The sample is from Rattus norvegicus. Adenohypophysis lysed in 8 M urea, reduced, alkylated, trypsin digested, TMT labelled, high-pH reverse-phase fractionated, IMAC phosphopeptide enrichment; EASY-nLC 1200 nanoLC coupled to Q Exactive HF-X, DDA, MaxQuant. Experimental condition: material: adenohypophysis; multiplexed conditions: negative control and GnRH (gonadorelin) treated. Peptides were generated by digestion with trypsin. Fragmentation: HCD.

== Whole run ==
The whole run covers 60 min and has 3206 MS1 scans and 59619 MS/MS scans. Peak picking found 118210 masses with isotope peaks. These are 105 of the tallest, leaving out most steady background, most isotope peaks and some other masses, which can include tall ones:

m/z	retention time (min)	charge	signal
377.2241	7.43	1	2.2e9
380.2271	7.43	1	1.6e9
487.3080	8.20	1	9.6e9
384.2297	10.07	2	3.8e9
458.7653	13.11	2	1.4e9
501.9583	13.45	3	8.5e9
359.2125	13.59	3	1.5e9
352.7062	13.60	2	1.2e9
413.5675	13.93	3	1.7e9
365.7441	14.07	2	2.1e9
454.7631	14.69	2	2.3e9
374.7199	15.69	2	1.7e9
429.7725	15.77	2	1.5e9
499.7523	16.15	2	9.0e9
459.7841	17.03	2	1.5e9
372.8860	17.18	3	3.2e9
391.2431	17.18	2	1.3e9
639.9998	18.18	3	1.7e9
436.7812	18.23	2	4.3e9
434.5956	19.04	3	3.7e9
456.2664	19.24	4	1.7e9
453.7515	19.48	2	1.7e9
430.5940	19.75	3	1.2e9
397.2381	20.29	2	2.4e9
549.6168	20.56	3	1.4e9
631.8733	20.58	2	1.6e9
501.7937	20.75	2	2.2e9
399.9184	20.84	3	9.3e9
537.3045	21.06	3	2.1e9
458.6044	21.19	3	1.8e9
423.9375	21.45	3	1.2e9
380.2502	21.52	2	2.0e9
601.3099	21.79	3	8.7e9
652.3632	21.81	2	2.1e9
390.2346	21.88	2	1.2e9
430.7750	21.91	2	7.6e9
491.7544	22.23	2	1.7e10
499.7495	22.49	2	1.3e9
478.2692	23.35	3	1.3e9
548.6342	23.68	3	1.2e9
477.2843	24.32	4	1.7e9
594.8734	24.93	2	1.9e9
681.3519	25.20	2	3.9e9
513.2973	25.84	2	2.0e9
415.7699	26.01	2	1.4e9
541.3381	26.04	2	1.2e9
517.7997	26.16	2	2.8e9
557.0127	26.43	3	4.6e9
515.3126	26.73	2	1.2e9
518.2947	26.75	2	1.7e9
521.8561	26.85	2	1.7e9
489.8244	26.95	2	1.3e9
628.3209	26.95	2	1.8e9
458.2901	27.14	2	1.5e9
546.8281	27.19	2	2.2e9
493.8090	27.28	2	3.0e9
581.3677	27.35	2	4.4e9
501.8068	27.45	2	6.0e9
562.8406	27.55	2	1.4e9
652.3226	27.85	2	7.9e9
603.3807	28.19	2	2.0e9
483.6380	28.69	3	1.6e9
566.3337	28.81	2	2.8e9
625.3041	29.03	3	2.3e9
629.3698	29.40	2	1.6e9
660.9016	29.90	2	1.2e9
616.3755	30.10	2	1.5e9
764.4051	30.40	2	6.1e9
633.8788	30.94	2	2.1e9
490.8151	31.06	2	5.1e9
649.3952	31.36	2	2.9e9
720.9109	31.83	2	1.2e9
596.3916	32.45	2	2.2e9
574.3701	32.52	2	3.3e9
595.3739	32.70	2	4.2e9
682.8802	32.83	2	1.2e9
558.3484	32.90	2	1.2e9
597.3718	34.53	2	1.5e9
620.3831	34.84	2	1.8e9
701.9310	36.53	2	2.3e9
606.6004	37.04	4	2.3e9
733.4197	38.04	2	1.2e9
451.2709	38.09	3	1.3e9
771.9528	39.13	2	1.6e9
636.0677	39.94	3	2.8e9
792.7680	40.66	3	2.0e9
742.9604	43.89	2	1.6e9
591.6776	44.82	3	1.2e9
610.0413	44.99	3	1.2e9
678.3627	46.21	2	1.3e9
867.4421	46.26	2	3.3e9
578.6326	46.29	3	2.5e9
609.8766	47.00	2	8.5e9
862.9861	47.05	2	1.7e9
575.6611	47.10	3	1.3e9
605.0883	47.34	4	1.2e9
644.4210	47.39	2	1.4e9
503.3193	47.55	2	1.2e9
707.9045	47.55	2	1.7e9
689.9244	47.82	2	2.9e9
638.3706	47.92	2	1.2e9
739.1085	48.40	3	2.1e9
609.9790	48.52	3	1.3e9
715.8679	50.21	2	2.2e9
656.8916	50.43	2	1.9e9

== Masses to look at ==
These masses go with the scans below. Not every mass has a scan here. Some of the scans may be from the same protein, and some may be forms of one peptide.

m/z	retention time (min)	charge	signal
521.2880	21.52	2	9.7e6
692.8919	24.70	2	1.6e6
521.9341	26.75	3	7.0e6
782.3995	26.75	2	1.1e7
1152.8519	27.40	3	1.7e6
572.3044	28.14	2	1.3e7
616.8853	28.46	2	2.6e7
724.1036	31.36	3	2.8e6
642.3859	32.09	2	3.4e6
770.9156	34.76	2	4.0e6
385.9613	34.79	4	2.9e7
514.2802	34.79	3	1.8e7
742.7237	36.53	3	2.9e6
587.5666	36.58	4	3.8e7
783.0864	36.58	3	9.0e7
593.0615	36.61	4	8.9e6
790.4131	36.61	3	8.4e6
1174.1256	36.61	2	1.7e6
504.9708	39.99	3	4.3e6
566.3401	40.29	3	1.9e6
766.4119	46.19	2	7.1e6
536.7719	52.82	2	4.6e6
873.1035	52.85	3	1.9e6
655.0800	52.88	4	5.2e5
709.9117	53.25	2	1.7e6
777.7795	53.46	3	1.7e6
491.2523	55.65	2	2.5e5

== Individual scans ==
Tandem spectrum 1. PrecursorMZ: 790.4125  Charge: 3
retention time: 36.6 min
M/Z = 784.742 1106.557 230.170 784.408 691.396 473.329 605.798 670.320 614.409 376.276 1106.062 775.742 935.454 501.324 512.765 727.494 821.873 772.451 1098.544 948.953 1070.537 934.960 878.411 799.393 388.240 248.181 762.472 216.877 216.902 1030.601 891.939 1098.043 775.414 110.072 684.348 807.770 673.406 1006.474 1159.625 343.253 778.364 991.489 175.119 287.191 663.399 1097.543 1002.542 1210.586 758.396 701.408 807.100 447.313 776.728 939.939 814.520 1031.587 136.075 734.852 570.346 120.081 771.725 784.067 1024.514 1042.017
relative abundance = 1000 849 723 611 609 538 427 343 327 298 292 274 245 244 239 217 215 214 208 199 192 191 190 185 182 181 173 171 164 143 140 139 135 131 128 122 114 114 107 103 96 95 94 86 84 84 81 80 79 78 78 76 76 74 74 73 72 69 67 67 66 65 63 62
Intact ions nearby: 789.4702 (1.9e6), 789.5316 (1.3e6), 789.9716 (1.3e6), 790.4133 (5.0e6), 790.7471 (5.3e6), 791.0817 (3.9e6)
Fragment ions: cleaved tag = 230.170 | b1 = 287.191 | y1 = 376.276 | b2 = 388.240 | y2 = 473.329 | b3 = 501.324 | y7 2+ = 512.765 | y3-NH3 = 570.346 | y9 2+ = 605.798 | b4 = 614.409 | y10 2+ = 670.320 | y4 = 701.408 | b5 = 727.494 | y11 2+ = 734.852 | y5 = 772.451 | y12 2+ = 778.364 | parent-H2O 3+ = 784.408 | parent-NH3 3+ = 784.742 | b6 = 814.520 | y13 2+ = 821.873 | y14 2+ = 878.411 | y15 2+ = 934.960 | y15 2+ M+1 = 935.454 | y16 2+ = 991.489 | y7 = 1024.514 | b8 = 1030.601 | y17 2+ = 1042.017 | y9 = 1210.586
Interpretation: (tmt)-GTILISSEEGETEANNPK(tmt) with a sodium ion in place of a proton (+21.982 Da) (unlocalised) [90%]
Source protein: SUMO-activating enzyme subunit 2 (Uba2, B1WC32)

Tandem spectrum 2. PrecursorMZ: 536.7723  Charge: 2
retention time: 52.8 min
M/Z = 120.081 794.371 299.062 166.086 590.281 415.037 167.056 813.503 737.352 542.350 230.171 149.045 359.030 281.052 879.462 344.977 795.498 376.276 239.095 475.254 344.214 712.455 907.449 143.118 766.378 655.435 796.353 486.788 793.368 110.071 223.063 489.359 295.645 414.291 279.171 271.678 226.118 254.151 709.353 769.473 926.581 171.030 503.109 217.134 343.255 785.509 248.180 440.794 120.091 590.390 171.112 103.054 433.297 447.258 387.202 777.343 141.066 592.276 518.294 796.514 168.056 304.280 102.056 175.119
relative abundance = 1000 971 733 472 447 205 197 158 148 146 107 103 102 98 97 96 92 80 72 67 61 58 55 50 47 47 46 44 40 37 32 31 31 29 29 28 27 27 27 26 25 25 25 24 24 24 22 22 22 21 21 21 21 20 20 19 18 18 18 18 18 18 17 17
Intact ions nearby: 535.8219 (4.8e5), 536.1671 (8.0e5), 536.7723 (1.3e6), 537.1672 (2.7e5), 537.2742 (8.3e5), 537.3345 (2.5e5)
Fragment ions: imm F = 120.081 | GI-CO internal = 143.118 | y1 = 166.086 | GI internal = 171.112 | cleaved tag = 230.171 | y2 = 279.171 | b1 = 344.214 | a2 = 447.258 | b2 = 475.254 | b3 = 590.281 | a4 = 709.353 | b4 = 737.352 | a5 = 766.378 | b5-NH3 = 777.343 | b5 = 794.371 | a6 = 879.462 | b6 = 907.449
Interpretation: (tmt)-NMDFGIF [98%]
Source protein: Acid ceramidase (Asah1, Q6P7S1)

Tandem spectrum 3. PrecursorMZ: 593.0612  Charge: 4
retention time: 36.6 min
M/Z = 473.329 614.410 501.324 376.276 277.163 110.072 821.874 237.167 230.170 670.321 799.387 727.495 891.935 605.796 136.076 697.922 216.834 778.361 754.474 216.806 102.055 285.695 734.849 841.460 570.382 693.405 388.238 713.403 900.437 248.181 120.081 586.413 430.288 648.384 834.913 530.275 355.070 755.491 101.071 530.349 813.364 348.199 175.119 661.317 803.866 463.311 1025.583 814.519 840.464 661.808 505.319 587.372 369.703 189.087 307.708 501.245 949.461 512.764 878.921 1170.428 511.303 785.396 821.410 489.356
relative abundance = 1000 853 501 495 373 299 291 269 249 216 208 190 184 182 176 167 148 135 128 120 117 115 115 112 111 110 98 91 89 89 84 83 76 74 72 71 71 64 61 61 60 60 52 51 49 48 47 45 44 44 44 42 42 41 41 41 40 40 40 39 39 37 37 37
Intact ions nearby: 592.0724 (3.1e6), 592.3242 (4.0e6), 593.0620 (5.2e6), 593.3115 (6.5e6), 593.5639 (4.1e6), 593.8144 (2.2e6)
Same neutral mass as scan 1, at another charge and at about the same time. The peaks in common include that scan's y1, y2, y7 2+, y9 2+, y10 2+, y11 2+, y12 2+ and y13 2+.
Fragment ions: imm E = 102.055 | cleaved tag = 230.170 | y2 2+ = 237.167 | y1 = 376.276 | b2 = 388.238 | y2 = 473.329 | b3 = 501.324 | y7 2+ = 512.764 | a4 = 586.413 | y3 = 587.372 | y9 2+ = 605.796 | b4 = 614.410 | y10-H2O 2+ = 661.317 | y10-NH3 2+ = 661.808 | y10 2+ = 670.321 | b5 = 727.495 | y11 2+ = 734.849 | y12 2+ = 778.361 | y13-NH3 2+ = 813.364 | b6 = 814.519 | y13 2+ = 821.874
Interpretation: (tmt)-GTILISSEEGETEANNPK(tmt) plus a sodium ion in place of a proton (+21.982 Da), site not determined [90%]
Source protein: SUMO-activating enzyme subunit 2 (Uba2, B1WC32)

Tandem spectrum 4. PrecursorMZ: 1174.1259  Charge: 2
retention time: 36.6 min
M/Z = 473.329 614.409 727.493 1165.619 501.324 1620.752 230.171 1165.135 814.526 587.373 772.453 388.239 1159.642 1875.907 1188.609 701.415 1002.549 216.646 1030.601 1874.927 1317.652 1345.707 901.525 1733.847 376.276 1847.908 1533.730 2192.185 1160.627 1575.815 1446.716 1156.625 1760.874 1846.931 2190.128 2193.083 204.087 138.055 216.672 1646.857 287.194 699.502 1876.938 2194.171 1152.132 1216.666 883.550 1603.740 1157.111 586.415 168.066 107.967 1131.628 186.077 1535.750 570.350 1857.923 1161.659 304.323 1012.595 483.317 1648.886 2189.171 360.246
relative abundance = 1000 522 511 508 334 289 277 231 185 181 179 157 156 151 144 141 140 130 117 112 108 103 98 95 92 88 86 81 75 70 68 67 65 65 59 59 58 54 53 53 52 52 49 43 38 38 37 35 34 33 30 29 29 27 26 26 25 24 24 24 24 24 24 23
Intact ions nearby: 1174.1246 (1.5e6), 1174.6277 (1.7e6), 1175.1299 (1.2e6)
Against scan 1, this peptide measures about 21.98 Da lighter. Recurring here: scan 1's b4, b5, b6, b8, y1, y2, y4 and y5. Shifted by that mass: scan 1's y7 to 1002.549, y9 to 1188.609.
Fragment ions: cleaved tag = 230.171 | b1 = 287.194 | a2 = 360.246 | y1 = 376.276 | b2 = 388.239 | y2 = 473.329 | b3-H2O = 483.317 | b3 = 501.324 | y3-NH3 = 570.350 | a4 = 586.415 | y3 = 587.373 | b4 = 614.409 | a5 = 699.502 | y4 = 701.415 | b5 = 727.493 | y5 = 772.453 | b6 = 814.526 | b7-H2O = 883.550 | y7 = 1002.549 | b8-H2O = 1012.595 | b8 = 1030.601 | b9 = 1159.642 | parent-NH3 2+ = 1165.619 | y9 = 1188.609 | b10 = 1216.666 | y10 = 1317.652 | b11 = 1345.707 | y12 = 1533.730 | b13 = 1575.815 | y13-NH3 = 1603.740 | y13 = 1620.752 | y14 = 1733.847 | b15 = 1760.874 | y15 = 1846.931 | b16 = 1874.927
Interpretation: (tmt)-GTILISSEEGETEANNPK(tmt) [99%]
Source protein: SUMO-activating enzyme subunit 2 (Uba2, B1WC32)

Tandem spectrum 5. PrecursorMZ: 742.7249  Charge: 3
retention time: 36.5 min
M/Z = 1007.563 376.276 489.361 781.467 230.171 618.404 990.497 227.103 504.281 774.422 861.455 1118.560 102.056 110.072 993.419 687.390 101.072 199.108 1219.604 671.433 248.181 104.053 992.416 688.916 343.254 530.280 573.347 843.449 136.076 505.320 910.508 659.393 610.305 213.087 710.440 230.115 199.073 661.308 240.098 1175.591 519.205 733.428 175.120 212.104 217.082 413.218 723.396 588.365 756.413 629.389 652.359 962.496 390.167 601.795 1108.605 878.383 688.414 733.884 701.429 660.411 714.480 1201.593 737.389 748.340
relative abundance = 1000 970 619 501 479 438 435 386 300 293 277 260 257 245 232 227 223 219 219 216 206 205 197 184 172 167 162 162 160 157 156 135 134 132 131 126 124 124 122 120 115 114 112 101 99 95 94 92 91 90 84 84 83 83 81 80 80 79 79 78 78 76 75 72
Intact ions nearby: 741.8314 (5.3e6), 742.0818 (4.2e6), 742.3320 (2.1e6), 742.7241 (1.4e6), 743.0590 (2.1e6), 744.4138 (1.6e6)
Fragment ions: imm Q = 101.072 | imm E = 102.056 | imm Y = 136.076 | SE-H2O internal = 199.073 | TP internal = 199.108 | QT-H2O internal = 212.104 | SE internal = 217.082 | PE internal = 227.103 | QT internal = 230.115 | cleaved tag = 230.171 | b1 = 343.254 | y1 = 376.276 | PEY internal = 390.167 | y2 = 489.361 | y6 2+ = 504.281 | b3 = 573.347 | y3 = 618.404 | a4 = 659.393 | b4 = 687.390 | b5-H2O = 756.413 | b5 = 774.422 | y4 = 781.467 | b6-H2O = 843.449 | b6 = 861.455 | y5 = 910.508 | a7 = 962.496 | b7 = 990.497 | y6 = 1007.563 | y7 = 1108.605 | b8 = 1118.560 | b9-H2O = 1201.593 | b9 = 1219.604
Interpretation: (tmt)-ITENSSEQTPEYELK(tmt) [99%]
Source protein: Probable JmjC domain-containing histone demethylation protein 2C (Jmjd1c, A0A8I5ZN85)
Looks chimeric with: (tmt)-NADMSEDMQQDAVDC(cam)ATQAM(ox)EK(tmt), charge 4, m/z 741.33; its peaks: y2 = 505.320 | b3 = 530.280 | y3 = 652.359 | y4 = 723.396 | b7 = 992.416

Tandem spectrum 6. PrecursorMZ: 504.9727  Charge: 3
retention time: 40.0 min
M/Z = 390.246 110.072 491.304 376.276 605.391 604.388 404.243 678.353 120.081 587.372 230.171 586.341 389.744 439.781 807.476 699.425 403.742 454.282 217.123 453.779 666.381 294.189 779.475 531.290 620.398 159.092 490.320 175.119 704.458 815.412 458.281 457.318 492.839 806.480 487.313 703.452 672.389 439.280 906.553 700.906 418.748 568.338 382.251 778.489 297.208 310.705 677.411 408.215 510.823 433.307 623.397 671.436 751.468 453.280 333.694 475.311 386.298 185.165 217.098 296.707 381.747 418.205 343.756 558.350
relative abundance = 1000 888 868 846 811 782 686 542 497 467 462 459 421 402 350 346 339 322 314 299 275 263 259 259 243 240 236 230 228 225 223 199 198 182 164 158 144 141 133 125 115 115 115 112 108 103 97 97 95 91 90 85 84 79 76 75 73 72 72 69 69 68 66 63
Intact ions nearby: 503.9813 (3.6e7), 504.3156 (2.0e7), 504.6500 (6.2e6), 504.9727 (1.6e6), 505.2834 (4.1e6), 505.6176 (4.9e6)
Fragment ions: nothing assigned
Interpretation: no peptide assigned
A peptide near this m/z would explain some peaks: (tmt)-LDQIHFINER, charge 3, m/z 505.28; its peaks: y1 = 175.119 | y3 = 418.205 | b2 = 458.281 | y4 = 531.290 | b3 = 586.341 | y5 = 678.353 | b4 = 699.425 | y6 = 815.412

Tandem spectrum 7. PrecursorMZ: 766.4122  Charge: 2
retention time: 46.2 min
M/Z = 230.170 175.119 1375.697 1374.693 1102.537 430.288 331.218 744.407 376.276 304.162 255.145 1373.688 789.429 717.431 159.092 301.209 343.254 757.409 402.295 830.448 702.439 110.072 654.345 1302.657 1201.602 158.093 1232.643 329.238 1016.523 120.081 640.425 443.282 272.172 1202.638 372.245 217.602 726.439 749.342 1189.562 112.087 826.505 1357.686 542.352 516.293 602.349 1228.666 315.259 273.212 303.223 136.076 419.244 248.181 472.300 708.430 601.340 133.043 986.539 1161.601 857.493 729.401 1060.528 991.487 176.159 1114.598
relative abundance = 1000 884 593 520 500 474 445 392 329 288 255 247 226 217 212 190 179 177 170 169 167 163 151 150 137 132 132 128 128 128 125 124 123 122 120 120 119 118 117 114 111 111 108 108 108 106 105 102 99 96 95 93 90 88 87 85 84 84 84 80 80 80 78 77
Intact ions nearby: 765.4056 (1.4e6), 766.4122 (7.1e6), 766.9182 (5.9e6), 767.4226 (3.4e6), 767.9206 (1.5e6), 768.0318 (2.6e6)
Fragment ions: imm R-NH3 = 112.087 | imm C(cam) = 133.043 | y1-NH3 = 158.093 | imm W = 159.092 | y1 = 175.119 | cleaved tag = 230.170 | a1 = 303.223 | y2 = 304.162 | b1 = 331.218 | a2 = 402.295 | b2 = 430.288 | b4 = 640.425 | parent-H2O 2+ = 757.409 | b5 = 826.505 | b6 = 986.539 | y8 = 1102.537 | y9 = 1201.602 | b8 = 1228.666
Interpretation: (tmt)-TVPLWC(cam)LEER [99%]
Source protein: Breast cancer anti-estrogen resistance protein 3 homolog (Bcar3, D3ZAZ5)

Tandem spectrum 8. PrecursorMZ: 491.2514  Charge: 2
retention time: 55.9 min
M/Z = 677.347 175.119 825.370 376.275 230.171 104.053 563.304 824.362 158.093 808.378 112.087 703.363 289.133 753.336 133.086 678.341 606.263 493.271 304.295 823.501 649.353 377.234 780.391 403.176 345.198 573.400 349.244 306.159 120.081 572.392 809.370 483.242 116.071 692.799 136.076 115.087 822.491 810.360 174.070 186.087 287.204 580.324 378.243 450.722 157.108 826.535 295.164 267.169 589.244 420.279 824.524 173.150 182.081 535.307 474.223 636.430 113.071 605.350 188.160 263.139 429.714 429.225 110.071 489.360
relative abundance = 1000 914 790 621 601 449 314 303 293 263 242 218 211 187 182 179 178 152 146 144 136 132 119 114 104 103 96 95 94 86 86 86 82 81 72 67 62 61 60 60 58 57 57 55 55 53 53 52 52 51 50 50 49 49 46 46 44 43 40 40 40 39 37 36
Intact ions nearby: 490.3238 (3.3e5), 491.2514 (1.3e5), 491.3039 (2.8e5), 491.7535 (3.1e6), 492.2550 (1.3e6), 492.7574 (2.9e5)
Fragment ions: nothing assigned
Interpretation: unidentified

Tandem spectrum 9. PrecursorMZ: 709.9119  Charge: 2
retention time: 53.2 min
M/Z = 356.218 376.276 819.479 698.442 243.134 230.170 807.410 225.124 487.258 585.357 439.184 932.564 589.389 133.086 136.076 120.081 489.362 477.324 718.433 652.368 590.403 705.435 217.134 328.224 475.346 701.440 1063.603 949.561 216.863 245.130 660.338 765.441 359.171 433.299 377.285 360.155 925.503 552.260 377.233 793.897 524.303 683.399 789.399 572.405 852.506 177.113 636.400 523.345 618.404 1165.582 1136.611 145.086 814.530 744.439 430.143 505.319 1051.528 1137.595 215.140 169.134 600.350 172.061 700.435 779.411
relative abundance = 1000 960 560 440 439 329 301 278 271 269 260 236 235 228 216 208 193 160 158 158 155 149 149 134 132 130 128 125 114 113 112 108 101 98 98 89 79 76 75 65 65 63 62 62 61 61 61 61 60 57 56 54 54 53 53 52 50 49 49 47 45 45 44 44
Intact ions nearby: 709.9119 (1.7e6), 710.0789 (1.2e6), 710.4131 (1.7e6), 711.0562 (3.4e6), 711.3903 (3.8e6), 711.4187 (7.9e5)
Fragment ions: a2 = 215.140 | b2-H2O = 225.124 | cleaved tag = 230.170 | b2 = 243.134 | a3 = 328.224 | b3 = 356.218 | y1 = 376.276 | y2 = 475.346 | b4 = 487.258 | y3 = 589.389 | y4 = 718.433 | y5 = 819.479 | y6 = 932.564 | y7 = 1063.603
Interpretation: (ac)-SLLMITENVK(tmt) [99%]
Source protein: Katanin p60 ATPase-containing subunit A1 (Katna1, Q6E0V2)

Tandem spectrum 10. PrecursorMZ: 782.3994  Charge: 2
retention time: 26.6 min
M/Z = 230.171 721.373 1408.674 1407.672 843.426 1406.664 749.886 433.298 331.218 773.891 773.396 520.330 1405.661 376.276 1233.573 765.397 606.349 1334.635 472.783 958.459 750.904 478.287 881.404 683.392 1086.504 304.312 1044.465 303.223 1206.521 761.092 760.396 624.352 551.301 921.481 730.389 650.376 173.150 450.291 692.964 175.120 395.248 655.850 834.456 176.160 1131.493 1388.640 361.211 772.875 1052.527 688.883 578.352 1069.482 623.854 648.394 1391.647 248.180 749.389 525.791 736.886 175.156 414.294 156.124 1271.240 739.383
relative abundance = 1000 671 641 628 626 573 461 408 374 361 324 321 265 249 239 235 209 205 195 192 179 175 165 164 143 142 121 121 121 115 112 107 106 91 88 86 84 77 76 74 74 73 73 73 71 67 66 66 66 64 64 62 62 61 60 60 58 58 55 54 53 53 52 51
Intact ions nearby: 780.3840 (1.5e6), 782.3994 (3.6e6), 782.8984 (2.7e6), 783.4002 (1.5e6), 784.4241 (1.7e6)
Fragment ions: cleaved tag = 230.171 | a1 = 303.223 | b1 = 331.218 | y1 = 376.276 | y2 = 433.298 | a2 = 450.291 | b2 = 478.287 | y3 = 520.330 | a3 = 578.352 | b3 = 606.349 | y4 = 683.392 | b4 = 721.373 | parent-H2O 2+ = 773.396 | parent-NH3 2+ = 773.891 | y5 = 843.426 | b5 = 881.404 | y6 = 958.459 | b6 = 1044.465 | y7-NH3 = 1069.482 | y7 = 1086.504 | b7 = 1131.493 | y8 = 1233.573
Interpretation: (tmt)-TFQDC(cam)YSGK(tmt) [99%]
Source protein: Enoyl-CoA hydratase, mitochondrial (Echs1, P14604)

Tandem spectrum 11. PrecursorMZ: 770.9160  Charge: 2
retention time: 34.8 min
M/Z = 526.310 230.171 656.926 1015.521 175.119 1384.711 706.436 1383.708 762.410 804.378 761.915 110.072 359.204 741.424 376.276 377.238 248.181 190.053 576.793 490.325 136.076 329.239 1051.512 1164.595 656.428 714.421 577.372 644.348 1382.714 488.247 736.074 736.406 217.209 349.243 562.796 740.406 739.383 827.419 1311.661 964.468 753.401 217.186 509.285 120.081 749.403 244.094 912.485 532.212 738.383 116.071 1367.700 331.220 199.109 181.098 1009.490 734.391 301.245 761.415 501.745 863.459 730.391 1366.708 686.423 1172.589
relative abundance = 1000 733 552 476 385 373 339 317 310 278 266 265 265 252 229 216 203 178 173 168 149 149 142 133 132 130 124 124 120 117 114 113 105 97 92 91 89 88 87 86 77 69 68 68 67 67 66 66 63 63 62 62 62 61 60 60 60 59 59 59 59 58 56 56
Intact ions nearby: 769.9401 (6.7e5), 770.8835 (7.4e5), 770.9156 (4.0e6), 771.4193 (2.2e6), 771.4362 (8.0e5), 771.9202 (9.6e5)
Fragment ions: imm H = 110.072 | imm F = 120.081 | y1 = 175.119 | cleaved tag = 230.171 | a1 = 349.243 | b1 = 377.238 | b2 = 490.325 | y4-NH3 = 509.285 | y4 = 526.310 | b7 2+ = 576.793 | a4 = 686.423 | b4 = 714.421 | parent-H2O 2+ = 761.915 | parent-NH3 2+ = 762.410 | y6 = 827.419 | y7 = 964.468 | b6 = 1015.521 | y8 = 1051.512 | y9 = 1164.595 | b9 = 1366.708 | b9 M+1 = 1367.700
Interpretation: (tmt)-FLSHWDHITR [99%]
Source protein: Enoyl-CoA hydratase, mitochondrial (Echs1, P14604)

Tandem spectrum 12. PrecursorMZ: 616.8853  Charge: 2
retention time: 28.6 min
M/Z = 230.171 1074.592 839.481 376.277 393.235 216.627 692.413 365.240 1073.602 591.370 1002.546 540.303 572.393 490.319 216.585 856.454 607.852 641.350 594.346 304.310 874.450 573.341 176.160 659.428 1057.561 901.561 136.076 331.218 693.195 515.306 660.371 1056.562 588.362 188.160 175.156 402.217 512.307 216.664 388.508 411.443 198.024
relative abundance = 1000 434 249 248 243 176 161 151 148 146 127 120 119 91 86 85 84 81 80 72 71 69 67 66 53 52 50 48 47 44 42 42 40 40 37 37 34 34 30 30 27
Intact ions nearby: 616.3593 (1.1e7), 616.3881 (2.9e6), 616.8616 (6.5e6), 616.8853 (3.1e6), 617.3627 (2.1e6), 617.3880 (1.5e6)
Fragment ions: cleaved tag = 230.171 | b1 = 331.218 | y1 = 376.277 | y3 = 572.393 | b3 = 573.341 | y4 = 659.428 | b4 = 660.371 | y6 = 901.561
Interpretation: (tmt)-TLESPVK(tmt) picked at isotope +1 [40%]; something unlisted [60%]
Source protein: NIF3-like protein 1 (Nif3l1, Q4V7D6), if the peptide is right

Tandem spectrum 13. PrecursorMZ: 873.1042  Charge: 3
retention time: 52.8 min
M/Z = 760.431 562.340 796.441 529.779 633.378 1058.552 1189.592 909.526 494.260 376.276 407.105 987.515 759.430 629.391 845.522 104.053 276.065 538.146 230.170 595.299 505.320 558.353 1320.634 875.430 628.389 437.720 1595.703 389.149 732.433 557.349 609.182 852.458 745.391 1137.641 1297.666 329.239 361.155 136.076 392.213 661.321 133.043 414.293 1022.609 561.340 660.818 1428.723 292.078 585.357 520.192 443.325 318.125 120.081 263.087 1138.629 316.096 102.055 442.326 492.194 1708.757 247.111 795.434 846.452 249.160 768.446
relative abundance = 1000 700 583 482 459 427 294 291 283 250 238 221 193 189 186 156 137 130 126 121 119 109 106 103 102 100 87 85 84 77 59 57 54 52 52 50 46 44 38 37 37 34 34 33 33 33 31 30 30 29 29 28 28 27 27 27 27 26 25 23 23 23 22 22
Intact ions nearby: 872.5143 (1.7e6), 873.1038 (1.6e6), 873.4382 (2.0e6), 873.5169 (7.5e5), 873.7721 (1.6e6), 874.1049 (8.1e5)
Fragment ions: imm E = 102.055 | imm M = 104.053 | imm C(cam) = 133.043 | imm Y = 136.076 | cleaved tag = 230.170 | MM internal = 263.087 | C(cam)D internal = 276.065 | MC(cam) internal = 292.078 | y1 = 376.276 | C(cam)DI internal = 389.149 | MC(cam)D internal = 407.105 | b2 = 414.293 | y2 = 505.320 | MC(cam)DI internal = 520.192 | MMC(cam)D internal = 538.146 | y3 = 562.340 | b5 = 585.357 | y4 = 633.378 | b6 = 745.391 | y5 = 796.441 | y6 = 909.526 | b8 = 987.515 | y7 = 1022.609 | b9 = 1058.552 | y8 = 1137.641 | b10 = 1189.592 | y9 = 1297.666 | b11 = 1320.634 | b13 = 1595.703
Interpretation: (tmt)-ALGGGC(cam)ELAMMC(cam)DIIYAGEK(tmt) [99%]
Source protein: Enoyl-CoA hydratase, mitochondrial (Echs1, P14604)

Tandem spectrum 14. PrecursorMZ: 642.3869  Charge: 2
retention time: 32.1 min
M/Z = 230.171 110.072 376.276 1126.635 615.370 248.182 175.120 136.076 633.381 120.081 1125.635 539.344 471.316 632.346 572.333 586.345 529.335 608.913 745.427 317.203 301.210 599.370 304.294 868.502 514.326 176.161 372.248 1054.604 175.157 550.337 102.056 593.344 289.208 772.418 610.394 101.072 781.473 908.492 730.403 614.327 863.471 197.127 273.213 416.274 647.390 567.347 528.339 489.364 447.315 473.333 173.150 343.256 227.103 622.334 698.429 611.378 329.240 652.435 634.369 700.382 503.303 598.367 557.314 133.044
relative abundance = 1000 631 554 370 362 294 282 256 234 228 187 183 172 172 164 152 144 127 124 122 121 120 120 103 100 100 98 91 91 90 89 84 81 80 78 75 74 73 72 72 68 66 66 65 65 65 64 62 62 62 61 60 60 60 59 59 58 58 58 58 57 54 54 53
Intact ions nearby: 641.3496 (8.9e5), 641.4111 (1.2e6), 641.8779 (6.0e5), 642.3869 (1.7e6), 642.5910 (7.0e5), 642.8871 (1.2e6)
Fragment ions: imm E = 102.056 | imm Y = 136.076 | cleaved tag = 230.171 | a1 = 289.208 | b1 = 317.203 | y1 = 376.276 | b2 = 416.274 | b3 = 503.303 | y2 = 539.344 | b4-H2O = 614.327 | b4 = 632.346 | parent-H2O 2+ = 633.381 | y3 = 652.435 | b5 = 745.427 | y4 = 781.473 | y5 = 868.502 | b6 = 908.492
Interpretation: (tmt)-SVSELYK(tmt) [99%]
Source protein: Probable JmjC domain-containing histone demethylation protein 2C (Jmjd1c, A0A8I5ZN85)

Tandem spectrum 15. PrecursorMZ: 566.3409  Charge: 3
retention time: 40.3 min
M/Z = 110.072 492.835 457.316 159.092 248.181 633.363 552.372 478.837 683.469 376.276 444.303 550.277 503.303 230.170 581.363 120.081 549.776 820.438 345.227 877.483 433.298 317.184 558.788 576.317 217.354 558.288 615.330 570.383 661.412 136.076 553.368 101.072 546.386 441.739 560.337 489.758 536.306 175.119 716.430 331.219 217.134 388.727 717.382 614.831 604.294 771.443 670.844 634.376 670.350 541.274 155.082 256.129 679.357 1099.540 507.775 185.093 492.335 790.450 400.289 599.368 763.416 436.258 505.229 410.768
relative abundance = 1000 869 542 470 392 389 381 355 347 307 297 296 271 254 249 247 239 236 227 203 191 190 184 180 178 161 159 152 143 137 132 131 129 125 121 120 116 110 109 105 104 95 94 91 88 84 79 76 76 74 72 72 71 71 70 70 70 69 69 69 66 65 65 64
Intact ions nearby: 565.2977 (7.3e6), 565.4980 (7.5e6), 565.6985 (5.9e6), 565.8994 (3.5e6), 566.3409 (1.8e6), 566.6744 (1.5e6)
Fragment ions: imm H = 110.072 | cleaved tag = 230.170 | y1 = 376.276 | b5 2+ = 410.768 | y2 = 433.298 | y7 2+ = 507.775 | y3 = 546.386 | b3-H2O = 552.372 | parent-H2O 3+ = 560.337 | b3 = 570.383 | b8 2+ = 576.317 | y4 = 661.412 | b4 = 683.469 | y5 = 790.450 | y6 = 877.483
Interpretation: (tmt)-INILHSEDLGK(tmt) [99%]
Source protein: SUMO-activating enzyme subunit 2 (Uba2, B1WC32)

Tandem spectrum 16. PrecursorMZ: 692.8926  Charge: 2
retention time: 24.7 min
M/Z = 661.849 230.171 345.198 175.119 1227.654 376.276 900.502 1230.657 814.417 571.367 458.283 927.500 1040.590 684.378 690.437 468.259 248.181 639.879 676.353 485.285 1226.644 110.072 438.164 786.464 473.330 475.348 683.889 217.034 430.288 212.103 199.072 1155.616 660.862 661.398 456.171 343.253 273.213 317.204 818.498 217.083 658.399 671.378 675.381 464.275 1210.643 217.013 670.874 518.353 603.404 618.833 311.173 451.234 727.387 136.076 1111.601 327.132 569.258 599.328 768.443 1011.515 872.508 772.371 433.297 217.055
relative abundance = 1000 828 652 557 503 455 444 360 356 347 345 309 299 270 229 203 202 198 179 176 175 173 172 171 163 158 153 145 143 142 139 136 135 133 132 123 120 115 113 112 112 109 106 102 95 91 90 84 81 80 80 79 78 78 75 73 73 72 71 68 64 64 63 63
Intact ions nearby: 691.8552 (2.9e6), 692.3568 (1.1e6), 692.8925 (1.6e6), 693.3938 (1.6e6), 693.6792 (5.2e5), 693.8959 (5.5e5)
Fragment ions: y1 = 175.119 | cleaved tag = 230.171 | PNV internal = 311.173 | a1 = 317.204 | b1 = 345.198 | a2 = 430.288 | b2 = 458.283 | y4-NH3 = 468.259 | y4 = 485.285 | b3 = 571.367 | y5 = 599.328 | b4 = 658.399 | parent-H2O 2+ = 683.889 | parent-NH3 2+ = 684.378 | y6 = 727.387 | b5-H2O = 768.443 | b5 = 786.464 | y7 = 814.417 | a6 = 872.508 | b6 = 900.502 | y8 = 927.500 | y9 = 1040.590 | b8 = 1111.601
Interpretation: (tmt)-DIISQNPNVR [99%]
Source protein: Katanin p60 ATPase-containing subunit A1 (Katna1, Q6E0V2)

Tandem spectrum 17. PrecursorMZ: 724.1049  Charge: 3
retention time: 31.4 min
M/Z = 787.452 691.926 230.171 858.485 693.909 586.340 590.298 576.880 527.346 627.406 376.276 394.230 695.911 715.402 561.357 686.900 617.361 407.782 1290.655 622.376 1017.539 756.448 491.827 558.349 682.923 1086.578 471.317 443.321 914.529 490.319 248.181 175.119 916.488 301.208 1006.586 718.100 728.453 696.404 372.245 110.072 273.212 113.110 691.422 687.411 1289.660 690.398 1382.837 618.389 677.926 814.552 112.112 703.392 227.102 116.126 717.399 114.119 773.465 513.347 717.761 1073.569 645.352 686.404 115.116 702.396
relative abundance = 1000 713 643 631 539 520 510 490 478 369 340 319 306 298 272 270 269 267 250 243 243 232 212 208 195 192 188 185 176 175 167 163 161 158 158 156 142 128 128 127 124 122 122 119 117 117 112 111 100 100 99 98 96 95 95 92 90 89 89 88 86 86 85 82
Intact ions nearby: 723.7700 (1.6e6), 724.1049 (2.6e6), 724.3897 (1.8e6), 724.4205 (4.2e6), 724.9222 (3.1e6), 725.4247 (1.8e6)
Fragment ions: EP internal = 227.102 | cleaved tag = 230.171 | y1 = 376.276 | y5 2+ = 394.230 | b3 2+ = 407.782 | y2 = 490.319 | b5 2+ = 491.827 | b6 2+ = 527.346 | y3 = 561.357 | b7 2+ = 576.880 | b8 2+ = 627.406 | b9-H2O 2+ = 682.923 | y4 = 690.398 | b9 2+ = 691.926 | parent-H2O 3+ = 717.761 | parent-H2O 3+ M+1 = 718.100 | y5 = 787.452 | b3 = 814.552 | y6 = 916.488 | y7 = 1017.539 | b9 = 1382.837
Interpretation: (tmt)-NK(tmt)LPAAVTEPEANK(tmt) picked at isotope +1 [99%]
Source protein: Katanin p60 ATPase-containing subunit A1 (Katna1, Q6E0V2)

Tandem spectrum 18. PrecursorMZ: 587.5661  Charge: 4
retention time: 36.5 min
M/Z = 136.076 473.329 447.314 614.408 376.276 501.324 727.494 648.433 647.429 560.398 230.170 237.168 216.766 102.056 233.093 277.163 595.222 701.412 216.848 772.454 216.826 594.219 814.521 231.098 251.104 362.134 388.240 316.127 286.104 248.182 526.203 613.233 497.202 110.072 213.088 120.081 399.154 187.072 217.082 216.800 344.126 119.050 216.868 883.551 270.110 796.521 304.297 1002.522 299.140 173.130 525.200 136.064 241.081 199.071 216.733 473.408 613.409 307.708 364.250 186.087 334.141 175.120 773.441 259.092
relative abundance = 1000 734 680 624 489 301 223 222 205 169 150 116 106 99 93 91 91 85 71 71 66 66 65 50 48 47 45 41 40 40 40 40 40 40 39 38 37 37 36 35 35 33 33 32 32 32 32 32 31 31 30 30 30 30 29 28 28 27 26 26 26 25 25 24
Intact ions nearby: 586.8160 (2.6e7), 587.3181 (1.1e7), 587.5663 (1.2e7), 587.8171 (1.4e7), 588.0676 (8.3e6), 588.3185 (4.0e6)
The same neutral mass as scan 4, in a different charge state and at about the same time. Recurring here: scan 4's b3, b4, b5, b6, y1, y2, y4 and y5.
Fragment ions: imm E = 102.056 | cleaved tag = 230.170 | y2 2+ = 237.168 | y1 = 376.276 | b2 = 388.240 | y2 = 473.329 | b3 = 501.324 | b4 = 614.408 | y4 = 701.412 | b5 = 727.494 | y5 = 772.454 | b6-H2O = 796.521 | b6 = 814.521 | b7-H2O = 883.551
Interpretation: (tmt)-GTILISSEEGETEANNPK(tmt) [99%]
Source protein: SUMO-activating enzyme subunit 2 (Uba2, B1WC32)

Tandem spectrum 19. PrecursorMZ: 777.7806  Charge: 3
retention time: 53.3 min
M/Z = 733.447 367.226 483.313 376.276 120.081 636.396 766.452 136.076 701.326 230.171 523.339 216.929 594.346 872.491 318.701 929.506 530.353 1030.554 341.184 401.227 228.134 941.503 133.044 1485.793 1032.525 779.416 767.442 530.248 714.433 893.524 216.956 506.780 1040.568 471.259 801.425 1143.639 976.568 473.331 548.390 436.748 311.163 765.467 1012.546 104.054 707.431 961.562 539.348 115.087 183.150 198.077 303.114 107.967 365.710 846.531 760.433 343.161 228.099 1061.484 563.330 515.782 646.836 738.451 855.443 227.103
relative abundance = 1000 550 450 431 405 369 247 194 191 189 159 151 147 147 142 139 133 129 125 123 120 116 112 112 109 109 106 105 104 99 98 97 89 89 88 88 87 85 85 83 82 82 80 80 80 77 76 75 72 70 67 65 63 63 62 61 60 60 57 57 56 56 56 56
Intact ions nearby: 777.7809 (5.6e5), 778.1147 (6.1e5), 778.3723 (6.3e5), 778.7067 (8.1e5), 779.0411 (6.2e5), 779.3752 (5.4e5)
Fragment ions: imm Y = 136.076 | IN internal = 228.134 | cleaved tag = 230.171 | y3 2+ = 318.701 | NLD internal = 343.161 | y4 2+ = 367.226 | y1 = 376.276 | LPPY internal = 471.259 | b3 = 483.313 | y2 = 539.348 | y3 = 636.396 | y4 = 733.447 | a5 = 738.451 | b5 = 766.452 | y5 = 846.531 | b6 = 929.506 | y6 = 961.562 | b7-H2O = 1012.546 | b7 = 1030.554 | b8 = 1143.639 | b11 = 1485.793
Interpretation: (tmt)-GPVPWYTINLDLPPYK(tmt) [99%]
Source protein: Acid ceramidase (Asah1, Q6P7S1)

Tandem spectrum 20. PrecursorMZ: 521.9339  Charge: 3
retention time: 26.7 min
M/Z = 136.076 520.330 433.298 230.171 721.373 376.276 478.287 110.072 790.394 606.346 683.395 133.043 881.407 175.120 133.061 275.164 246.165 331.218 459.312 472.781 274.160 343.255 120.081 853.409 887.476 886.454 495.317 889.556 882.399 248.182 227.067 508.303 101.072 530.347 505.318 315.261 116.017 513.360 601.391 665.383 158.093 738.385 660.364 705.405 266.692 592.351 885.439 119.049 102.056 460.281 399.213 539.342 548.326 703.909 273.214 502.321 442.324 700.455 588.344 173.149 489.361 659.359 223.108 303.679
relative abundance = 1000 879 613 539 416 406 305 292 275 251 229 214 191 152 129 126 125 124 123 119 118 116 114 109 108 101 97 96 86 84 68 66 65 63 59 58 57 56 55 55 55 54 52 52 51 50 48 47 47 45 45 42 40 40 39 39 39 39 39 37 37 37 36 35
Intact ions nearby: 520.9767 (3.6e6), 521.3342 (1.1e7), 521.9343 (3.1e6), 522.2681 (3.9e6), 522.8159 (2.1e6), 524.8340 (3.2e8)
The same neutral mass as scan 10, at another charge and at about the same time. Recurring here: scan 10's b2, b3, b4, b5, y1, y2, y3 and y4.
Fragment ions: imm Q = 101.072 | imm F = 120.081 | imm C(cam) = 133.043 | imm Y = 136.076 | cleaved tag = 230.171 | b1 = 331.218 | y1 = 376.276 | y2 = 433.298 | b2-H2O = 460.281 | b2 = 478.287 | y3-H2O = 502.321 | y3 = 520.330 | b3 = 606.346 | y4-H2O = 665.383 | y4 = 683.395 | b4 = 721.373 | a5 = 853.409 | b5 = 881.407
Interpretation: (tmt)-TFQDC(cam)YSGK(tmt) [99%]
Source protein: Enoyl-CoA hydratase, mitochondrial (Echs1, P14604)

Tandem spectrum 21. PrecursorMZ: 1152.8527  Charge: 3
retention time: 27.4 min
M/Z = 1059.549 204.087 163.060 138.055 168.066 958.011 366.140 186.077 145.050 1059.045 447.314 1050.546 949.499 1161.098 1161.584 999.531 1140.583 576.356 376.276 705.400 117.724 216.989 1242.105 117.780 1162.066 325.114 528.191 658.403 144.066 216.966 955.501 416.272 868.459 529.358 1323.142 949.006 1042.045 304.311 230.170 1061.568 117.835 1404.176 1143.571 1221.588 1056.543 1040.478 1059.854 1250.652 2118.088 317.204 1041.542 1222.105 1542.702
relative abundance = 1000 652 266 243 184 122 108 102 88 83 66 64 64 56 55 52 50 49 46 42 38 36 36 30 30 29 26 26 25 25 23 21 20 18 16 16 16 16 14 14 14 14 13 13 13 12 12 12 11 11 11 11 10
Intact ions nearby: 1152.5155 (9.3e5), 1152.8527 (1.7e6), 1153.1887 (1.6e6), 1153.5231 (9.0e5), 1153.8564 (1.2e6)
Fragment ions: HexNAc fragment oxonium = 138.055 | HexNAc fragment oxonium = 144.066 | HexNAc-2H2O oxonium = 168.066 | HexNAc-H2O oxonium = 186.077 | HexNAc oxonium = 204.087 | cleaved tag = 230.170 | b1 = 317.204 | HexHexNAc oxonium = 366.140 | y1 = 376.276 | b2 = 416.272 | y2 = 447.314 | Hex2HexNAc oxonium = 528.191 | b3 = 529.358 | y3 = 576.356 | b4 = 658.403 | y4 = 705.400 | y5 = 868.459 | y6 = 955.501 | Y0 2+ = 958.011 | y7 = 1056.543 | Y1 2+ = 1059.549 | y8 = 1143.571 | Y2 2+ = 1161.098 | Y3 2+ = 1242.105 | Y4 2+ = 1323.142 | Y5 2+ = 1404.176 | Y1 = 2118.088
Interpretation: (tmt)-SVLEN(HexNAc2Hex7)STSYEEAK(tmt) picked at isotope +1 [90%]
Source protein: Acid ceramidase (Asah1, Q6P7S1)

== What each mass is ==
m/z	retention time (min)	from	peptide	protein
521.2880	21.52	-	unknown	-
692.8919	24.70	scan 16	(tmt)-DIISQNPNVR	Katna1
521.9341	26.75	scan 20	(tmt)-TFQDC(cam)YSGK(tmt)	Echs1
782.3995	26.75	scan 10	(tmt)-TFQDC(cam)YSGK(tmt)	Echs1
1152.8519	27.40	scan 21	(tmt)-SVLEN(HexNAc2Hex7)STSYEEAK(tmt) picked at isotope +1	Asah1
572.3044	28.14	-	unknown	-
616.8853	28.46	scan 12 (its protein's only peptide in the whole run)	(tmt)-TLESPVK(tmt) picked at isotope +1 (only a guess)	Nif3l1, if the peptide is right (rests on one peptide)
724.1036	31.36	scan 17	(tmt)-NK(tmt)LPAAVTEPEANK(tmt) picked at isotope +1	Katna1
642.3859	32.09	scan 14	(tmt)-SVSELYK(tmt)	Jmjd1c
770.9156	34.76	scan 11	(tmt)-FLSHWDHITR	Echs1
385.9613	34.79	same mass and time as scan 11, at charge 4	(tmt)-FLSHWDHITR	Echs1
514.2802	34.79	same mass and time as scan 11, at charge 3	(tmt)-FLSHWDHITR	Echs1
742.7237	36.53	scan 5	(tmt)-ITENSSEQTPEYELK(tmt)	Jmjd1c
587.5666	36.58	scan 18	(tmt)-GTILISSEEGETEANNPK(tmt)	Uba2
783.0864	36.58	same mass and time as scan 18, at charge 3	(tmt)-GTILISSEEGETEANNPK(tmt)	Uba2
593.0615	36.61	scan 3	(tmt)-GTILISSEEGETEANNPK(tmt) with a sodium ion in place of a proton (+21.982 Da) (unlocalised)	Uba2
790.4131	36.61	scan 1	(tmt)-GTILISSEEGETEANNPK(tmt) and a sodium ion in place of a proton (+21.982 Da), position not fixed by the fragments	Uba2
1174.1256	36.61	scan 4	(tmt)-GTILISSEEGETEANNPK(tmt)	Uba2
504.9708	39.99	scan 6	unknown	-
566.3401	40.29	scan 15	(tmt)-INILHSEDLGK(tmt)	Uba2
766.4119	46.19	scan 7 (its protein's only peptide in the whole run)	(tmt)-TVPLWC(cam)LEER	Bcar3 (rests on one peptide)
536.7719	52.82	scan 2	(tmt)-NMDFGIF	Asah1
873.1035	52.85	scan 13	(tmt)-ALGGGC(cam)ELAMMC(cam)DIIYAGEK(tmt)	Echs1
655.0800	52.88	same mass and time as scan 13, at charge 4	(tmt)-ALGGGC(cam)ELAMMC(cam)DIIYAGEK(tmt)	Echs1
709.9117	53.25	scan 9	(ac)-SLLMITENVK(tmt)	Katna1
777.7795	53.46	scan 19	(tmt)-GPVPWYTINLDLPPYK(tmt)	Asah1
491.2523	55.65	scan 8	unknown	-

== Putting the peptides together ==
- Scans 1, 3, 4, 15 and 18: 2 peptides of SUMO-activating enzyme subunit 2 (Uba2, B1WC32). These scans cover residues 486-503 and 529-539 of its 639 residues.
- Scans 2, 19 and 21: 3 peptides of Acid ceramidase (Asah1, Q6P7S1). These scans cover residues 44-59, 159-165 and 254-266 of its 394 residues.
- Scans 5 and 14: 2 peptides of Probable JmjC domain-containing histone demethylation protein 2C (Jmjd1c, A0A8I5ZN85). These scans cover residues 387-401 and 1065-1071 of its 2526 residues.
- Scans 9, 16 and 17: 3 peptides of Katanin p60 ATPase-containing subunit A1 (Katna1, Q6E0V2). These scans cover residues 2-11, 168-181 and 198-207 of its 491 residues.
- Scans 10, 11, 13 and 20: 3 peptides of Enoyl-CoA hydratase, mitochondrial (Echs1, P14604). These scans cover residues 107-125 and 138-157 of its 290 residues.